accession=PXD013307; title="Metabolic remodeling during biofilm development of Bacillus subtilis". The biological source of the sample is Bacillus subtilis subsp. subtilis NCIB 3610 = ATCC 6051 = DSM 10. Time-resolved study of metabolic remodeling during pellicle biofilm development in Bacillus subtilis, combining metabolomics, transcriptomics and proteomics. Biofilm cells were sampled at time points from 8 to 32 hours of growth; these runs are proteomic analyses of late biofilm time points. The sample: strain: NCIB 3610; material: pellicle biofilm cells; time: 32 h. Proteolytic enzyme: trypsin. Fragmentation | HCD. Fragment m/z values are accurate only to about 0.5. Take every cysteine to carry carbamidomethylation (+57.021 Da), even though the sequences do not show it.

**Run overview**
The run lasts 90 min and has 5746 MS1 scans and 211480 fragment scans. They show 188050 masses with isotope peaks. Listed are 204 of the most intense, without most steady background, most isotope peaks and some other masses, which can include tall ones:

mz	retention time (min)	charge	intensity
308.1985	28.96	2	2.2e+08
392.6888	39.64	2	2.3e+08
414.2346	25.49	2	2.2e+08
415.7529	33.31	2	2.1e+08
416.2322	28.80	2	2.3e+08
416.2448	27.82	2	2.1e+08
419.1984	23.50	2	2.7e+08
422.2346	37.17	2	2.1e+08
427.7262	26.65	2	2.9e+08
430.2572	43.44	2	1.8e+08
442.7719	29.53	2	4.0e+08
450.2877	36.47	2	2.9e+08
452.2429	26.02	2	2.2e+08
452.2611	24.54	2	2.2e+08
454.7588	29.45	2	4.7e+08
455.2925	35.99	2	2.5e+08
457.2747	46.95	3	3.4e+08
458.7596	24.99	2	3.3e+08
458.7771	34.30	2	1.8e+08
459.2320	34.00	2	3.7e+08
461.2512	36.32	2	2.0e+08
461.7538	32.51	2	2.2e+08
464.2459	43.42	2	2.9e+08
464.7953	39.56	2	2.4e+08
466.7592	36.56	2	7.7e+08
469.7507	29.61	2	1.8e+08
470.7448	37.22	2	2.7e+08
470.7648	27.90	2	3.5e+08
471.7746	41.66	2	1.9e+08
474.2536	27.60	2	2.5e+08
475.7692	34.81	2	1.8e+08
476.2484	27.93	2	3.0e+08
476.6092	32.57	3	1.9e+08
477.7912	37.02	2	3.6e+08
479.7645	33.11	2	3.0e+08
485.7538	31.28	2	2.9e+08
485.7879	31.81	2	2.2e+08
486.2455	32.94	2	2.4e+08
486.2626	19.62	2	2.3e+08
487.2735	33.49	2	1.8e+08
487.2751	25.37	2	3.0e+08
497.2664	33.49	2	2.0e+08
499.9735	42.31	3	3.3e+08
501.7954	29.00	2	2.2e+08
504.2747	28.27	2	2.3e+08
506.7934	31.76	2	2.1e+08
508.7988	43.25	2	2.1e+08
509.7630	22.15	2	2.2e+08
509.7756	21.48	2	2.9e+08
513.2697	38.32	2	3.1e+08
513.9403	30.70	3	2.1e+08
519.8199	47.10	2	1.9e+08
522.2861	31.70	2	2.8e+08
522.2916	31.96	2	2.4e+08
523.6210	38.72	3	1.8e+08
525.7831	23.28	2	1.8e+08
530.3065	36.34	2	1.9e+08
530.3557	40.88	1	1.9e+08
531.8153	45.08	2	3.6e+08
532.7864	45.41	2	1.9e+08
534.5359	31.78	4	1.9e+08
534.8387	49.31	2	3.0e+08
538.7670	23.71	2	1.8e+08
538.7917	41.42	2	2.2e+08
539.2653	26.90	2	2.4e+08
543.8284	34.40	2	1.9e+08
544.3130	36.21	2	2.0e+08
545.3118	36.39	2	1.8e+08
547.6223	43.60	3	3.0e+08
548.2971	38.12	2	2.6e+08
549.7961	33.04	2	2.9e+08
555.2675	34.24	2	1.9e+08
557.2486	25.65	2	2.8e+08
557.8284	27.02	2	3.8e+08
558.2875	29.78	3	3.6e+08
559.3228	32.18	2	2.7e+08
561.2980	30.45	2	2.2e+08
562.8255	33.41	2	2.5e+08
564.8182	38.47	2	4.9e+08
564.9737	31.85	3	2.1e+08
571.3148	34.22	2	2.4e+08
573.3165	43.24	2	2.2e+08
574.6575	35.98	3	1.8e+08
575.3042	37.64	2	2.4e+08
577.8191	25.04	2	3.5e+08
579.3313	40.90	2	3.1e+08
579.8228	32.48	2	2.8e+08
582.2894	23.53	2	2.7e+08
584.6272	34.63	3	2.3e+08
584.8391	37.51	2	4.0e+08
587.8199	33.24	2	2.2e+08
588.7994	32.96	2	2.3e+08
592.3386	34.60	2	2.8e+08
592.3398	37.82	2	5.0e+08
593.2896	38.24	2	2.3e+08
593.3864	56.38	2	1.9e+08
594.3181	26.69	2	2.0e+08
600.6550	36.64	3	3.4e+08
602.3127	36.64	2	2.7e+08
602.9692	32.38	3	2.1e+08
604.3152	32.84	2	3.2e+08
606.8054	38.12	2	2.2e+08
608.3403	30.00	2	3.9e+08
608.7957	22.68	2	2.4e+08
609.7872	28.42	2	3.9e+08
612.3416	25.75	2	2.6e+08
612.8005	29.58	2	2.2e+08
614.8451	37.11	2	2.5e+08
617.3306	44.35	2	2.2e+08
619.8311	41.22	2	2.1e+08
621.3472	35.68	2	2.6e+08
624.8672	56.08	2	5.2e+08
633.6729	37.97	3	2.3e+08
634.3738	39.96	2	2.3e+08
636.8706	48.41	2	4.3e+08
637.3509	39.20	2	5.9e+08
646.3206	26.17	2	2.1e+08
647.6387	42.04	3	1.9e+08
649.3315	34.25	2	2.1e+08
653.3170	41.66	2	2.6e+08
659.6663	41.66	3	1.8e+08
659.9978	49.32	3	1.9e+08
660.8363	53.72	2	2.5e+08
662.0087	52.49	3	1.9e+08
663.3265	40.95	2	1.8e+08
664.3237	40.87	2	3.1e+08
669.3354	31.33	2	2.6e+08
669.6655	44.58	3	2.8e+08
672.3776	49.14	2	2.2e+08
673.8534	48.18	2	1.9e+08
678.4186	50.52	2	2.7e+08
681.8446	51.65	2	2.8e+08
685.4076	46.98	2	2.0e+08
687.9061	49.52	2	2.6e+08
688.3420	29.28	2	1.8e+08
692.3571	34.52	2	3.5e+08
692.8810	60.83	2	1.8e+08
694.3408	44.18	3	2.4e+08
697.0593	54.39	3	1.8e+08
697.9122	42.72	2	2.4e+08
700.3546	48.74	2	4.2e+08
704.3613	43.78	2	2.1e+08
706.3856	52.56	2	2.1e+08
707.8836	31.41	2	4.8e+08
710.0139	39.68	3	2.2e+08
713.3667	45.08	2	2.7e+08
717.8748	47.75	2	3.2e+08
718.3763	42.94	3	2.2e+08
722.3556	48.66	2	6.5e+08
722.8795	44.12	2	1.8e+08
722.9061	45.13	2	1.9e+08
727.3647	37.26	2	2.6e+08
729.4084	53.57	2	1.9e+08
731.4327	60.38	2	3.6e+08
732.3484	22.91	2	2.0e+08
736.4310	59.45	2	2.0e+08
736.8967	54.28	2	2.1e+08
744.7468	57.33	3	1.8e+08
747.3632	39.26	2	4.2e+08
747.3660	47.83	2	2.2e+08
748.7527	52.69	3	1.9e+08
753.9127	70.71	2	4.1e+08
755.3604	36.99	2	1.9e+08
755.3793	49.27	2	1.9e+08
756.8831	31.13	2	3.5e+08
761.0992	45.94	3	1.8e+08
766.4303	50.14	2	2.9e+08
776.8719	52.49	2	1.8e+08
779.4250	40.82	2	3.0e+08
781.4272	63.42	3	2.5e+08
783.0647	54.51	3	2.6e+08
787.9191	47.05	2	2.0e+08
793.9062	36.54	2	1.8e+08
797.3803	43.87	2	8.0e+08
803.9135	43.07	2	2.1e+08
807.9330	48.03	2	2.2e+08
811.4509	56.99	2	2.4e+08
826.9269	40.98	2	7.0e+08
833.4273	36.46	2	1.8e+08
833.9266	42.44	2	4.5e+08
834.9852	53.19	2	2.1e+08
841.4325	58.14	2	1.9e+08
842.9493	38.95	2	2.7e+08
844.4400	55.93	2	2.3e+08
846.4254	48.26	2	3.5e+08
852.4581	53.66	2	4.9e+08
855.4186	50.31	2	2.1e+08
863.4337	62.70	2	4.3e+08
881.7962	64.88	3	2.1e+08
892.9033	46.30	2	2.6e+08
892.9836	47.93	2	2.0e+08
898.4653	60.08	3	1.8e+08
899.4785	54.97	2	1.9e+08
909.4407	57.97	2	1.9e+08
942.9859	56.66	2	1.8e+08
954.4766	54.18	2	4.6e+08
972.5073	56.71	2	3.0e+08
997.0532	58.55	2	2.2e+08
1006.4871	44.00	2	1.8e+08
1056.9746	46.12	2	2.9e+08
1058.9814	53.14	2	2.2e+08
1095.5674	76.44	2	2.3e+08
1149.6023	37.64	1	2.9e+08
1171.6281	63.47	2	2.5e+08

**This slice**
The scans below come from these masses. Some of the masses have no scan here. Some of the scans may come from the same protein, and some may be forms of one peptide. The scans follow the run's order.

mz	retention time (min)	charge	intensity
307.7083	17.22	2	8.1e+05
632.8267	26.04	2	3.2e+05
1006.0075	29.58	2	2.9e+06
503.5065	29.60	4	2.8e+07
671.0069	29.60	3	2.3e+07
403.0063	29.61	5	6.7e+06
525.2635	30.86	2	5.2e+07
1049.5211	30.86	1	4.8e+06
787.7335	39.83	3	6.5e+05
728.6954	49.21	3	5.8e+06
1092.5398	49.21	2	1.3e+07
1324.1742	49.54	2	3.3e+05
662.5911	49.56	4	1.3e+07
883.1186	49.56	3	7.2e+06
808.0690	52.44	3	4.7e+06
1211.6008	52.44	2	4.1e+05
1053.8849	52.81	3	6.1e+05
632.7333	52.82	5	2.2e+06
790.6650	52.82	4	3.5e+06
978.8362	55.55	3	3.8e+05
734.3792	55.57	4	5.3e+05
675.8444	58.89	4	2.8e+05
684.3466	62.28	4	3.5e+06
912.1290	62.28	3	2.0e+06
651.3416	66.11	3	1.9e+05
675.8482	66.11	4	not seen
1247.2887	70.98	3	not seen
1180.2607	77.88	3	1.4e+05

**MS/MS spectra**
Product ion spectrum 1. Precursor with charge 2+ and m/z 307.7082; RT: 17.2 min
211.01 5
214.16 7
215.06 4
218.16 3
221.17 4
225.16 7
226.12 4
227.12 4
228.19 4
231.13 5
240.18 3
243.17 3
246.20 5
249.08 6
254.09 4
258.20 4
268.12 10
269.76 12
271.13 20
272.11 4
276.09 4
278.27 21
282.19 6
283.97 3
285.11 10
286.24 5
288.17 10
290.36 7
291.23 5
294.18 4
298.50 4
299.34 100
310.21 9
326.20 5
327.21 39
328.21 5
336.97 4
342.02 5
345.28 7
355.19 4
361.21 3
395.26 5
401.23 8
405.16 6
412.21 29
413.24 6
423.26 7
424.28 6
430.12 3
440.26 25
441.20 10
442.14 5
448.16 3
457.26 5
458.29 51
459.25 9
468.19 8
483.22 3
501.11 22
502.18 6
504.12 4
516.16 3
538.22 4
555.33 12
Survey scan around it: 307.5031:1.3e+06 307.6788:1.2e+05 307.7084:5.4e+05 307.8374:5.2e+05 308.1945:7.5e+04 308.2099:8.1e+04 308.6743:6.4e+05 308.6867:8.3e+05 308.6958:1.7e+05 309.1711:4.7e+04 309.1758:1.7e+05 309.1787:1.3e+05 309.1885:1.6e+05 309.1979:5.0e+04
Marked peaks: none
What it could be: no peptide assigned

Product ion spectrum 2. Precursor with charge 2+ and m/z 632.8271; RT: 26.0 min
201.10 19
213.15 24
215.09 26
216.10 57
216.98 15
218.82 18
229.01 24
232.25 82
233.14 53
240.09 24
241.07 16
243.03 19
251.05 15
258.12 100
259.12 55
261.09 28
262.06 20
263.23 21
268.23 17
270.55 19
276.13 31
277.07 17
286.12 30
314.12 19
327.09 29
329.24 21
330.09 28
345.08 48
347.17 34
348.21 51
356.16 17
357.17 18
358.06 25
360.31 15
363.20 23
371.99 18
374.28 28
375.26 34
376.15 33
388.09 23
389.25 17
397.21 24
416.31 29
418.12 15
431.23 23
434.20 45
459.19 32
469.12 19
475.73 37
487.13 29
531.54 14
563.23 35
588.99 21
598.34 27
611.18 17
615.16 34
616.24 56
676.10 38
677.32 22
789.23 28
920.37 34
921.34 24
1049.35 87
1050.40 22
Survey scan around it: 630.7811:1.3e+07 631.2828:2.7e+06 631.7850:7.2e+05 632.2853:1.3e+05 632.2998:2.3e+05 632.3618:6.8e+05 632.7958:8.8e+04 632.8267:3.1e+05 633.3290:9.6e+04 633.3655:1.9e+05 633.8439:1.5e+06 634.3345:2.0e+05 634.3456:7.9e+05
Marked peaks:
ion	m/z
b2	216.10
b3-H2O	327.09
b3	345.08
y3	363.20
y4	434.20
b4-NH3	459.19
y5	563.23
y6	676.10
y7	789.23
y8	920.37
y8 isotope	921.34
y9	1049.35
y9 isotope	1050.40
What it could be:
1. SKEMILEATDK (99%)

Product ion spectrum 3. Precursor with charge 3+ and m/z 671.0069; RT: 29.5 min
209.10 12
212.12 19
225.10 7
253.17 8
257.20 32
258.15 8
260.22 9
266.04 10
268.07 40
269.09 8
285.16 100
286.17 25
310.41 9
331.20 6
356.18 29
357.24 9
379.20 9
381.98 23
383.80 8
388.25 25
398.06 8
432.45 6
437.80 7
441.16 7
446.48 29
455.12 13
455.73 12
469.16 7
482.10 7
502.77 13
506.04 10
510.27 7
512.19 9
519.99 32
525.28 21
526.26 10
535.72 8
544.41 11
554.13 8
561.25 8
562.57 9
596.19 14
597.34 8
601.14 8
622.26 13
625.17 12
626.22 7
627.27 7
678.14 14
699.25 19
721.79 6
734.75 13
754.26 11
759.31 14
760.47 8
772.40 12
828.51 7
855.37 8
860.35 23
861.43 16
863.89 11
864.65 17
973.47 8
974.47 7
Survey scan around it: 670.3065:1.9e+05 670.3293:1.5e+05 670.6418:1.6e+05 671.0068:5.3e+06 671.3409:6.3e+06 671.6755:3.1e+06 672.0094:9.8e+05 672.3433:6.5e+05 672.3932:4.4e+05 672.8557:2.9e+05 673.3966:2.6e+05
Marked peaks:
ion	m/z
a2	257.20
y2	260.22
b2	285.16
y3	331.20
b3	356.18
b3 isotope	357.24
y4	388.25
b8++	455.12
b4	469.16
b9++	519.99
y5	525.28
y6	596.19
y17+++ or b17+++	622.26
y12++	678.14
y7	759.31
y7 isotope	760.47
y15++	828.51
y8	860.35
y8 isotope	861.43
y16++	863.89
y9	973.47
What it could be:
1. FHALTSHDEITYAHGALK (99%)

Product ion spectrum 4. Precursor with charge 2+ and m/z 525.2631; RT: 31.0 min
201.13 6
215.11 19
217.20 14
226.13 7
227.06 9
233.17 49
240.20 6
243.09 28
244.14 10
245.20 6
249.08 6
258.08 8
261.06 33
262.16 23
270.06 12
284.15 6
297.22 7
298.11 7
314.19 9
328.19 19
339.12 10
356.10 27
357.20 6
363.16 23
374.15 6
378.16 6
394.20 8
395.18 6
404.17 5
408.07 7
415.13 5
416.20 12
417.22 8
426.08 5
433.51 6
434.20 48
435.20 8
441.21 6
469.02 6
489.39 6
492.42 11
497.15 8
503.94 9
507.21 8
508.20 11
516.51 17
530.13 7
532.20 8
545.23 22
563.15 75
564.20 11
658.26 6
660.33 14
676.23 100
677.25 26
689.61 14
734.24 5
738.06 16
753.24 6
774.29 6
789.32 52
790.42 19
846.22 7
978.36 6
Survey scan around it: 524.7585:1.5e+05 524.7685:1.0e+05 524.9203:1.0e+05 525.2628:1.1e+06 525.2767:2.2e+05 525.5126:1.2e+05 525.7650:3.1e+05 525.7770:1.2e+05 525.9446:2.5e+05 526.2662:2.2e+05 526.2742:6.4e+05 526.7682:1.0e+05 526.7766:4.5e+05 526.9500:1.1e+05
Against scan 2, the neutral mass is about 215.13 Da lighter. The peaks in common include scan 2's y3, y4, y5, y6 and y7.
Marked peaks:
ion	m/z
a2	233.17
b2-H2O	243.09
b2	261.06
b3-H2O	356.10
b3-H2O isotope	357.20
y3	363.16
b3	374.15
y4-H2O	416.20
y4	434.20
y4 isotope	435.20
p-H2O++	516.51
y5-H2O	545.23
y5	563.15
y5 isotope	564.20
y6-H2O	658.26
y6	676.23
y6 isotope	677.25
y7	789.32
y7 isotope	790.42
What it could be:
1. EMILEATDK (99%)

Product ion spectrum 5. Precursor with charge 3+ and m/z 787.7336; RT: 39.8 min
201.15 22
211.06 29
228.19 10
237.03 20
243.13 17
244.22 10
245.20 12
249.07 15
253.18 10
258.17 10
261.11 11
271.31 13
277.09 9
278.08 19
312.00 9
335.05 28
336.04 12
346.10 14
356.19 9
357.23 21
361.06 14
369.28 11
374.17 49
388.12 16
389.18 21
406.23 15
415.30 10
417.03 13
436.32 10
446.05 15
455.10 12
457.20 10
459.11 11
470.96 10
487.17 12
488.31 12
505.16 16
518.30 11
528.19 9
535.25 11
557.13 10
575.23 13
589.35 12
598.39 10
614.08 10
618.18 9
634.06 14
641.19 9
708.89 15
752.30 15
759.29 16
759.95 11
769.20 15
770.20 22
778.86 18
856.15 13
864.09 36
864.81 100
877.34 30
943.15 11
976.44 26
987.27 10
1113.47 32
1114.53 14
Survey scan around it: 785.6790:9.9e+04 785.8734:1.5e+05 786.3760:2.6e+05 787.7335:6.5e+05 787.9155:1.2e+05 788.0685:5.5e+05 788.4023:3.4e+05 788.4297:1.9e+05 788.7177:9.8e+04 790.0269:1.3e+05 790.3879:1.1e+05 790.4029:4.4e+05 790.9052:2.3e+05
Marked peaks:
ion	m/z
b2	201.15
y5++	253.18
b3-H2O	346.10
y5-H2O	487.17
y5	505.16
b5	535.25
y10++	557.13
y13++	759.29
y15++ or b15++	864.09
y8	877.34
y9	976.44
y10	1113.47
y10 isotope	1114.53
What it could be:
1. VTYNGVPIYIQHVNEETGTAR (90%)

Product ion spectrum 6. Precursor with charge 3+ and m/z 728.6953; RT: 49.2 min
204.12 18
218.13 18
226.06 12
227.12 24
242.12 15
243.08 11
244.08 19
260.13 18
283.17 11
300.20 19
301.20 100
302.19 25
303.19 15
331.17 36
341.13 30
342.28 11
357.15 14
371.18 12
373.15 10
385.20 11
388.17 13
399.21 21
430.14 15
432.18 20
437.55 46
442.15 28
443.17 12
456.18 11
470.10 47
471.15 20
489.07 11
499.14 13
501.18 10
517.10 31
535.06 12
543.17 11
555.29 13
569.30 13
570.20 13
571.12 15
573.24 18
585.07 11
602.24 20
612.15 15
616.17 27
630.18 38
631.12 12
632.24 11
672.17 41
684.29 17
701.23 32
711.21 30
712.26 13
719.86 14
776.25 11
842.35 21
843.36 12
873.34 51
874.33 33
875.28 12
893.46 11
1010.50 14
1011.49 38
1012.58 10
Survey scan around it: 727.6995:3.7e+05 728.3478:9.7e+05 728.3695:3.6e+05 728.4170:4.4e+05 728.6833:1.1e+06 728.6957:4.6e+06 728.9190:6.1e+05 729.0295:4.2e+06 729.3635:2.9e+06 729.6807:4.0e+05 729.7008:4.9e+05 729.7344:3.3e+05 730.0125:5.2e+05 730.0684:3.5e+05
Marked peaks:
ion	m/z
y2	204.12
y3	301.20
b3	331.17
b4	388.17
y4	432.18
b5-H2O	499.14
b5	517.10
a6	602.24
b6	630.18
b6 isotope	631.12
y6	632.24
y13++	672.17
y8	776.25
b8	842.35
b8 isotope	843.36
y9	873.34
y9 isotope	874.33
b20-H2O++	1010.50
What it could be:
1. CGIGEIVIPENEPGSSIMPGK (99%)

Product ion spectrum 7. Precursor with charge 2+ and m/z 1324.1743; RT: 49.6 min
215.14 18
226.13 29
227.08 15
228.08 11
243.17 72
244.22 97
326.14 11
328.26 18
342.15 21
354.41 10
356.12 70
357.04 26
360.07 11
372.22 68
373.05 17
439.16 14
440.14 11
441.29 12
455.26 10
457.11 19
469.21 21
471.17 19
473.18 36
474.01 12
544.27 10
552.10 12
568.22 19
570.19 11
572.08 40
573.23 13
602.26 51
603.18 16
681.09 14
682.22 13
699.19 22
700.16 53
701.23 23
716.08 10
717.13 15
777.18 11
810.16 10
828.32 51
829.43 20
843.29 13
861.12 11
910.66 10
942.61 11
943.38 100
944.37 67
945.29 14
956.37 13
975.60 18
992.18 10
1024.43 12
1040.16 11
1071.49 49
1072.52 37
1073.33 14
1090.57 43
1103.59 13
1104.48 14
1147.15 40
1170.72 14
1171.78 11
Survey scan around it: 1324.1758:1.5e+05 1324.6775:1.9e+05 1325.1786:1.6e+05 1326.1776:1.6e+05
Marked peaks:
ion	m/z
a2	215.14
b2	243.17
y2	244.22
b3	356.12
y3	372.22
y3 isotope	373.05
a4	441.29
b4	469.21
y4	471.17
b5	570.19
y5	602.26
y5 isotope	603.18
b7	828.32
b7 isotope	829.43
y15++	910.66
y8	943.38
y8 isotope	944.37
b8	956.37
y9	1071.49
y9 isotope	1072.52
b9	1103.59
What it could be:
1. LELLTEEQFNEMVKPEDMVKPK (99%)

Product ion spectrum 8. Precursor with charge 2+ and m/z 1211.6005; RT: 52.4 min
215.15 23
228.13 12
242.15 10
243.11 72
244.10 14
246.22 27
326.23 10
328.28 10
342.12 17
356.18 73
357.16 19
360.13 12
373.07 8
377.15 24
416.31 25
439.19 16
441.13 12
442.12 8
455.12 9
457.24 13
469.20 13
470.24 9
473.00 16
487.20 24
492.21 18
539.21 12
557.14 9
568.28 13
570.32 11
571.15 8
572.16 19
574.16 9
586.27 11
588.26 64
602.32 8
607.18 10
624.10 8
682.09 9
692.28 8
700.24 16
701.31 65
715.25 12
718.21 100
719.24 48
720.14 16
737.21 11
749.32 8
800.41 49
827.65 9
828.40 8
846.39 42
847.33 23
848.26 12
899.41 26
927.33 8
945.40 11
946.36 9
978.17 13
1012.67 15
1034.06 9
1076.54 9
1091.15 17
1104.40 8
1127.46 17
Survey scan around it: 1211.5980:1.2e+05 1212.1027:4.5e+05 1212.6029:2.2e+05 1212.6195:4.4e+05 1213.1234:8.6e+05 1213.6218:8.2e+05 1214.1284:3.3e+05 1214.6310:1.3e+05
Relative to scan 7, the neutral mass is about 225.15 Da lighter. Shared peaks include scan 7's b2, b3, b4, b5 and b7. Shifted by that mass: scan 7's y4 to 246.22 (y2 here), y5 to 377.15 (y3 here), y8 to 718.21 (y6 here), y9 to 846.39 (y7 here).
Marked peaks:
ion	m/z
a2	215.15
y2-H2O	228.13
b2	243.11
y2	246.22
a3	328.28
b3	356.18
b3 isotope	357.16
y3-NH3	360.13
y3	377.15
b4	469.20
y4	492.21
b5	570.32
y6-NH3	701.31
y6	718.21
y6 isotope	719.24
a7	800.41
b7	828.40
y7	846.39
y7 isotope	847.33
y8	945.40
y17++	1034.06
y9	1076.54
What it could be:
1. LELLTEEQFNEMVKPEDMVK (99%)

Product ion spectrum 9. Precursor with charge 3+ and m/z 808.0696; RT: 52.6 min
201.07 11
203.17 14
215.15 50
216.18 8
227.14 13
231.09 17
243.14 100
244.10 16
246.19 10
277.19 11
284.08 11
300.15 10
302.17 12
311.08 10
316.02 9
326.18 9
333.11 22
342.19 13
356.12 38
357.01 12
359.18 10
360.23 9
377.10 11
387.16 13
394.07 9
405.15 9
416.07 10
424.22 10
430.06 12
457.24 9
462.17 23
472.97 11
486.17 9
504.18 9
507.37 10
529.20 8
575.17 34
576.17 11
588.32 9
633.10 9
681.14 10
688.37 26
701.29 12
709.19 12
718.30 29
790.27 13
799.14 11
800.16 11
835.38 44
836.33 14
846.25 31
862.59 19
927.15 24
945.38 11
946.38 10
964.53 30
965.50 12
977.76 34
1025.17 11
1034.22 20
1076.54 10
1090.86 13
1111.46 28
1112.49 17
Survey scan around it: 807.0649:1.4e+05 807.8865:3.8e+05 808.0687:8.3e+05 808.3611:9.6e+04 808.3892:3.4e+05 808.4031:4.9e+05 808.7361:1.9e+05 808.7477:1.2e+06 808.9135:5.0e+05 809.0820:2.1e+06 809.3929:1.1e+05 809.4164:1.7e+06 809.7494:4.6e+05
The same neutral mass as scan 8, at another charge and at about the same time. The peaks in common include that scan's b3, y2, y3, y6, y7, y8, y9 and y17++.
Marked peaks:
ion	m/z
a2	215.15
b2	243.14
y2	246.19
b3	356.12
b3 isotope	357.01
y3-H2O	359.18
y3	377.10
y14+++	575.17
y6-NH3	701.29
y6	718.30
y7	846.25
y14++	862.59
y15++	927.15
y8	945.38
y16++	977.76
y17++	1034.22
y9	1076.54
y18++	1090.86
What it could be:
1. LELLTEEQFNEMVKPEDMVK (99%)

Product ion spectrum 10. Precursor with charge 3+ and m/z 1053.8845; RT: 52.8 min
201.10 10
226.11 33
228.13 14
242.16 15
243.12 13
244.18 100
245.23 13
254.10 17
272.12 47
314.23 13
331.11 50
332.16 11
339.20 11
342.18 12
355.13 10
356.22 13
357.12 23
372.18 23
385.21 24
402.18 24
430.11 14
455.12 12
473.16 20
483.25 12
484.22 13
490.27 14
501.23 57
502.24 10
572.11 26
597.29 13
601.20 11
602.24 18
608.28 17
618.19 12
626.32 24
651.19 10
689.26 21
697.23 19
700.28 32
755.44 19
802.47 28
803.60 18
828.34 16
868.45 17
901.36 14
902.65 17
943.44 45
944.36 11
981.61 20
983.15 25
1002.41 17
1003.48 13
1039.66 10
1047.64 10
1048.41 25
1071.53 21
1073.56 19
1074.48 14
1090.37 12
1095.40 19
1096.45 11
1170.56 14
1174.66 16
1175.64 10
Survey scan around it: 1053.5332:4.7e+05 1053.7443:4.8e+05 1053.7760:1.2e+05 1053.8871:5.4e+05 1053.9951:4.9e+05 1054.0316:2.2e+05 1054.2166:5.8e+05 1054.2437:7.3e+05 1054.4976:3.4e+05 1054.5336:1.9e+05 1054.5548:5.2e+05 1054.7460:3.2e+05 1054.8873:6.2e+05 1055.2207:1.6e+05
Relative to scan 7, this peptide measures about 512.30 Da heavier. Shared peaks include scan 7's y2, y3, y5, y8 and y9. Moved by the same mass: scan 7's b2 to 755.44 (b7 here), b3 to 868.45 (b8 here), b4 to 981.61 (b9 here).
Marked peaks:
ion	m/z
b2	201.10
y2-H2O	226.11
y2	244.18
b3-H2O	254.10
b3	272.12
y3	372.18
b4	385.21
y5	602.24
b6	626.32
b7	755.44
b8	868.45
y8	943.44
y8 isotope	944.36
b9	981.61
y17++	1039.66
y9	1071.53
y10	1170.56
What it could be:
1. EAALKLELLTEEQFNEMVKPEDMVKPK (99%)

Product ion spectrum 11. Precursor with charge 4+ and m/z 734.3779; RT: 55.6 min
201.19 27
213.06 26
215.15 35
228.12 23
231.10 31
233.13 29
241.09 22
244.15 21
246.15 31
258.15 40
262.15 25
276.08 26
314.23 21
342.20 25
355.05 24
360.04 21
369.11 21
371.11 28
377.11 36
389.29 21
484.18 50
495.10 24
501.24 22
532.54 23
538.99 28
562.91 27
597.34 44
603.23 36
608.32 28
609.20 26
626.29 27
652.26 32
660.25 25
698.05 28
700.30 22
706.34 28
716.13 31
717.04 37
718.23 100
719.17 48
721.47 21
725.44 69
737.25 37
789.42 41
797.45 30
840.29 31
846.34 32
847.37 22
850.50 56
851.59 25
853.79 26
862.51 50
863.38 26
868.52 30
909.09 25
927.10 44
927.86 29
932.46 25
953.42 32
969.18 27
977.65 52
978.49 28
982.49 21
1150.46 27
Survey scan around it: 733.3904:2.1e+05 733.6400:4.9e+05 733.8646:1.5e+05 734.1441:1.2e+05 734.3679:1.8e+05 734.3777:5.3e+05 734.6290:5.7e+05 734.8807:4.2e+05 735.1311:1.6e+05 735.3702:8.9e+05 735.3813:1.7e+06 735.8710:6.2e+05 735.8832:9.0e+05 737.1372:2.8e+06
Relative to scan 10, this peptide measures about 225.15 Da lighter. The peaks in common include scan 10's b6 and b8. Moved by the same mass, divided by the ion's charge: that scan's y5 to 377.11 (y3 here), y8 to 718.23 (y6 here), y9 to 846.34 (y7 here), y17++ to 927.10 (y15++ here).
Marked peaks:
ion	m/z
y2-H2O	228.12
y2	246.15
y3	377.11
y9++	538.99
y10++ or y5-H2O	603.23
b6-H2O	608.32
b6	626.29
y16+++	652.26
y11++	660.25
y6-H2O	700.30
y6	718.23
y6 isotope	719.17
y7	846.34
y7 isotope	847.37
y14++	862.51
b8	868.52
y15++	927.10
y16++	977.65
What it could be:
1. EAALKLELLTEEQFNEMVKPEDMVK (99%)

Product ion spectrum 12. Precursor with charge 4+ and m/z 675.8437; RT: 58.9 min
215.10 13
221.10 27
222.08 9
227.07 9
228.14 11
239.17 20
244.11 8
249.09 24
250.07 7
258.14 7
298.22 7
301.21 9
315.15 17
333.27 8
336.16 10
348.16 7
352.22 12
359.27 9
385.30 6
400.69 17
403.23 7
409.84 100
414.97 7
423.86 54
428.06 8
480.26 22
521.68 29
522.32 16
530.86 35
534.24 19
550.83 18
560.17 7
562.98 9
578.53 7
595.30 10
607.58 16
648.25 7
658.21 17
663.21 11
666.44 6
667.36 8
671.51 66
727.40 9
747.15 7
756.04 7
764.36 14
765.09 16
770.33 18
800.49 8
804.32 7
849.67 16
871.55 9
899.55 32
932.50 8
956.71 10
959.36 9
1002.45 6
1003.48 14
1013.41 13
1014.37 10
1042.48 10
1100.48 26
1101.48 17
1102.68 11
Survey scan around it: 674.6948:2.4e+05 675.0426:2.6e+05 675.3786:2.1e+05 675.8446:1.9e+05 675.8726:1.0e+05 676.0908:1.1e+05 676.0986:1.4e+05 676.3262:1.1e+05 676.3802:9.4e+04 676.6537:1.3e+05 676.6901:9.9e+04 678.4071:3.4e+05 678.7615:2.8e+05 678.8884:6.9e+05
Marked peaks:
ion	m/z
b2-H2O	221.10
b2	239.17
b5++	298.22
y5++	336.16
b3	352.22
y3-H2O	385.30
y3	403.23
b8++	423.86
b4	480.26
b10++	530.86
y4	534.24
y9++	550.83
b5	595.30
b6-H2O	648.25
b6	666.44
y13++	764.36
y6	770.33
y15++	871.55
b9	959.36
y8	1013.41
y8 isotope	1014.37
b10-H2O	1042.48
y9	1100.48
y9 isotope	1101.48
What it could be:
1. THLQDAT(-h2o)PLTLGQEISGWVHMLDR (75%)
2. THLQDATPLT(-h2o)LGQEISGWVHMLDR (5%)
3. other (20%)

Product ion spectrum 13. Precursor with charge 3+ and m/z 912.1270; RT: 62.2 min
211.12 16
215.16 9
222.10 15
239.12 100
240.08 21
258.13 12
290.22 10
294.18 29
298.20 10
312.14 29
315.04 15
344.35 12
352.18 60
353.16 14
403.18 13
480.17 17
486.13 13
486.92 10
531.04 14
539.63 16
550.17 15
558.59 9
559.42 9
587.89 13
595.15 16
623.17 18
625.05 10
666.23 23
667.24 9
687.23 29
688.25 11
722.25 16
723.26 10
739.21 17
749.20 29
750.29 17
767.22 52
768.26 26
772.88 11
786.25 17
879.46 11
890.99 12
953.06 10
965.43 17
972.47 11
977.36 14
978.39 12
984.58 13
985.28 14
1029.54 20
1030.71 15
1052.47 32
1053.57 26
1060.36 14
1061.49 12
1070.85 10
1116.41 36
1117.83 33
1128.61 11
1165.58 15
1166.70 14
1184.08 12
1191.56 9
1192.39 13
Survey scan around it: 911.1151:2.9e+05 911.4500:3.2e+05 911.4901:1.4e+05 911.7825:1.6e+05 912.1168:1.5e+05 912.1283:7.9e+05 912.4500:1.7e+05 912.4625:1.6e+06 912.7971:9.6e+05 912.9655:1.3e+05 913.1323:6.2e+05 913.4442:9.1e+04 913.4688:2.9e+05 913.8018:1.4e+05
Marked peaks:
ion	m/z
a2	211.12
b2	239.12
y2	290.22
b5++	298.20
b3	352.18
b3 isotope	353.16
y3	403.18
b4	480.17
y4	550.17
b5	595.15
b12++	625.05
b6	666.23
b6 isotope	667.24
y5	687.23
y5 isotope	688.25
b7-H2O	749.20
b7-H2O isotope	750.29
b7	767.22
b7 isotope	768.26
y6	786.25
y15++	879.46
y7	972.47
b9	977.36
y17++	984.58
y8	1029.54
y8 isotope	1030.71
y19++	1070.85
y9	1116.41
b11	1191.56
y21++	1192.39
What it could be:
1. THLQDATPLTLGQEISGWVHM(ox)LDR (99%)

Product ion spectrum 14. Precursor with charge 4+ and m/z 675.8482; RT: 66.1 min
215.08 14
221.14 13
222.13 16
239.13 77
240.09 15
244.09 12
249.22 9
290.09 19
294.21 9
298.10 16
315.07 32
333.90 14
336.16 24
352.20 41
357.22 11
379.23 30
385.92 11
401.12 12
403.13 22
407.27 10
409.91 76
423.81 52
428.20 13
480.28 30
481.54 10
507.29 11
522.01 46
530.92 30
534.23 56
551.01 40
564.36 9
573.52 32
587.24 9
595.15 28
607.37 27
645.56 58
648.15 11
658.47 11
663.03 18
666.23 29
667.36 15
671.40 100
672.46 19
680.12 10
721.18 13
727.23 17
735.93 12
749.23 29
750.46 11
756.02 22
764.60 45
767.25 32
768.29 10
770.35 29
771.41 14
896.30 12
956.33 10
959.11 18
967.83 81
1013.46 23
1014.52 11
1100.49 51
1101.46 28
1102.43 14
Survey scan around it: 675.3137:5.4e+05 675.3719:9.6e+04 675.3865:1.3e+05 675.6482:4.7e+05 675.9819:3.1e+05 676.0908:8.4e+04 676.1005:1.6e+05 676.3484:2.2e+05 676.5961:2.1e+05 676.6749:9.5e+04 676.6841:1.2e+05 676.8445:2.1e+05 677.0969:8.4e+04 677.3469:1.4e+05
Marked peaks: none
What it could be: no peptide assigned

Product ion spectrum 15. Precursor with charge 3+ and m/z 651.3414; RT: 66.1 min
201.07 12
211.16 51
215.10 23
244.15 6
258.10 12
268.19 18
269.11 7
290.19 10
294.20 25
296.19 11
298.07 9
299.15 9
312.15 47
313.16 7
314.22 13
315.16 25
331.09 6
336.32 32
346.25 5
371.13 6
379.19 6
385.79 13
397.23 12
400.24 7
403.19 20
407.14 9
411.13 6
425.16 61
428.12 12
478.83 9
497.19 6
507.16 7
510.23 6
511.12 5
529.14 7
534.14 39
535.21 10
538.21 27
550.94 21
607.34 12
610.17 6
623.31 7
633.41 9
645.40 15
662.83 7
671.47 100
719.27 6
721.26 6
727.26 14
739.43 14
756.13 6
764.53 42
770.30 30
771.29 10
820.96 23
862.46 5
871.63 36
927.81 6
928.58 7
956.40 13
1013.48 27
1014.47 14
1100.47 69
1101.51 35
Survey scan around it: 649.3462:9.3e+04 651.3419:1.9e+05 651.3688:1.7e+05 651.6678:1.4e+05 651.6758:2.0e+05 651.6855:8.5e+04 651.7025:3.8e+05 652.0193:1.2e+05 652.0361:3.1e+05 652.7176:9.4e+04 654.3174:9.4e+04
Marked peaks:
ion	m/z
b2	211.16
y2	290.19
b3-H2O	294.20
b3	312.15
y5++	336.32
y6++	385.79
a4	397.23
y3	403.19
b4-H2O	407.14
b4	425.16
y7++	478.83
y8++	507.16
y4	534.14
y4 isotope	535.21
y9++	550.94
y10++	607.34
b6	610.17
p-H2O+++	645.40
y11-H2O++	662.83
y5 or y11++	671.47
b7-H2O	721.26
b7	739.43
y13++	764.53
y6	770.30
y6 isotope	771.29
y14++	820.96
y15-H2O++	862.46
y15++	871.63
y16++	927.81
y7	956.40
y8	1013.48
y8 isotope	1014.47
y9	1100.47
y9 isotope	1101.51
What it could be:
1. PLTLGQEISGWVHMLDR (99%)

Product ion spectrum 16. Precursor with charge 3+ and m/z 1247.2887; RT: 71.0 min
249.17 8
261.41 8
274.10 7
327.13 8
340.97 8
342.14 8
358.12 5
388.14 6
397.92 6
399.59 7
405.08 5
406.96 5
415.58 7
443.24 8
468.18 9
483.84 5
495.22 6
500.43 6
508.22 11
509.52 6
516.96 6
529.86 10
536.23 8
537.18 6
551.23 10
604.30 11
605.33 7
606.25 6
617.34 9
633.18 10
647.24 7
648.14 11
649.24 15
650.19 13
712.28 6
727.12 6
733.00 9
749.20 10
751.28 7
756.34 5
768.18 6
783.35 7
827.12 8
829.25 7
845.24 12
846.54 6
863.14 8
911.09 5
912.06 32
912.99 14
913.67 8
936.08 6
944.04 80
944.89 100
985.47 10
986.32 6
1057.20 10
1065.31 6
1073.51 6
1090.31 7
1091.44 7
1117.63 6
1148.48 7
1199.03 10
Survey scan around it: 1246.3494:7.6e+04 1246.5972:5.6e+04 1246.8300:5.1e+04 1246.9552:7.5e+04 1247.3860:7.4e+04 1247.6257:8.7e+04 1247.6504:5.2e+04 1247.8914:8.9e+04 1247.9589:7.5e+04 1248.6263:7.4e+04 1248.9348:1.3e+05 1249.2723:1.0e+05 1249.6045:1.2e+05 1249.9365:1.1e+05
Marked peaks: none
What it could be: no confident match

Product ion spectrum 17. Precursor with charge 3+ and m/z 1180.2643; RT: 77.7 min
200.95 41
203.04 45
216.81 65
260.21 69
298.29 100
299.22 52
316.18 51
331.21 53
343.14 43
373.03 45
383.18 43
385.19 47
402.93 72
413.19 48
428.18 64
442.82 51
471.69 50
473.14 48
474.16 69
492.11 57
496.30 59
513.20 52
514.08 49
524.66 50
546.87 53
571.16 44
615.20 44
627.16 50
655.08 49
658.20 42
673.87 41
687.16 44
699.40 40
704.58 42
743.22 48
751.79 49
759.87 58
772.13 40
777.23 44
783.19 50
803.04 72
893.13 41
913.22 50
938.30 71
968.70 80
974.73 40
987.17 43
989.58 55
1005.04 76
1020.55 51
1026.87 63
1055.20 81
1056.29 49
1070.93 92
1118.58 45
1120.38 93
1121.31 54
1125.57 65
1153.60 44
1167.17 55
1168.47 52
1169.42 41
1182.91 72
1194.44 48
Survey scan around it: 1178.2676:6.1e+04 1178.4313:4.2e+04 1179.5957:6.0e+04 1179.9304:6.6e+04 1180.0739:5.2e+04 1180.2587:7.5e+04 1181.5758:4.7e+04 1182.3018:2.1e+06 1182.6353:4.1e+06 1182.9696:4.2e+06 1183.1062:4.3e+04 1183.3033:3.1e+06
Marked peaks: none
What it could be: unknown

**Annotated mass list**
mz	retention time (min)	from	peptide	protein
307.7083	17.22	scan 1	unlabelled	-
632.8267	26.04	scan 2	SKEMILEATDK	fumC
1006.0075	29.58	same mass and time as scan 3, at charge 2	FHALTSHDEITYAHGALK	fumC
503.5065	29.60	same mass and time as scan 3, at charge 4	FHALTSHDEITYAHGALK	fumC
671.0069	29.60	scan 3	FHALTSHDEITYAHGALK	fumC
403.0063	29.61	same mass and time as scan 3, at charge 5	FHALTSHDEITYAHGALK	fumC
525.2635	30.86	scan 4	EMILEATDK	fumC
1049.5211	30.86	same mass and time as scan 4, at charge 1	EMILEATDK	fumC
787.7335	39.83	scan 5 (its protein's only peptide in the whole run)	VTYNGVPIYIQHVNEETGTAR	sspH (rests on one peptide)
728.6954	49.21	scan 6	CGIGEIVIPENEPGSSIMPGK	fumC
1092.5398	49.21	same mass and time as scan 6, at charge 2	CGIGEIVIPENEPGSSIMPGK	fumC
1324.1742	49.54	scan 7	LELLTEEQFNEMVKPEDMVKPK	fumC
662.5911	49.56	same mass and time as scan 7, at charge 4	LELLTEEQFNEMVKPEDMVKPK	fumC
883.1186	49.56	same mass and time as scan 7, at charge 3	LELLTEEQFNEMVKPEDMVKPK	fumC
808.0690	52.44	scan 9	LELLTEEQFNEMVKPEDMVK	fumC
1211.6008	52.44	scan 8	LELLTEEQFNEMVKPEDMVK	fumC
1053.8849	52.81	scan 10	EAALKLELLTEEQFNEMVKPEDMVKPK	fumC
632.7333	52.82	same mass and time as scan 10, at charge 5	EAALKLELLTEEQFNEMVKPEDMVKPK	fumC
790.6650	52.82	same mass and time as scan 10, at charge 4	EAALKLELLTEEQFNEMVKPEDMVKPK	fumC
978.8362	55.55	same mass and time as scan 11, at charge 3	EAALKLELLTEEQFNEMVKPEDMVK	fumC
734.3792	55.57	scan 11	EAALKLELLTEEQFNEMVKPEDMVK	fumC
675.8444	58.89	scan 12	THLQDAT(-h2o)PLTLGQEISGWVHMLDR (uncertain)	fumC, if the peptide is right
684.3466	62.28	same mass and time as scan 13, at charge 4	THLQDATPLTLGQEISGWVHM(ox)LDR	fumC
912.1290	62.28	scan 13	THLQDATPLTLGQEISGWVHM(ox)LDR	fumC
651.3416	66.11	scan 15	PLTLGQEISGWVHMLDR	fumC
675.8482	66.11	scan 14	unlabelled	-
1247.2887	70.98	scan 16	unlabelled	-
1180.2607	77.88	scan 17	unlabelled	-

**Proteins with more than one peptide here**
- Scans 2, 3, 4, 6, 7, 8, 9, 10, 11, 13 and 15: 10 peptides of Fumarate hydratase class II (fumC, P07343). These scans cover residues 185-219, 263-280, 302-322 and 435-461 of its 462 residues. Scan 12 may belong here too.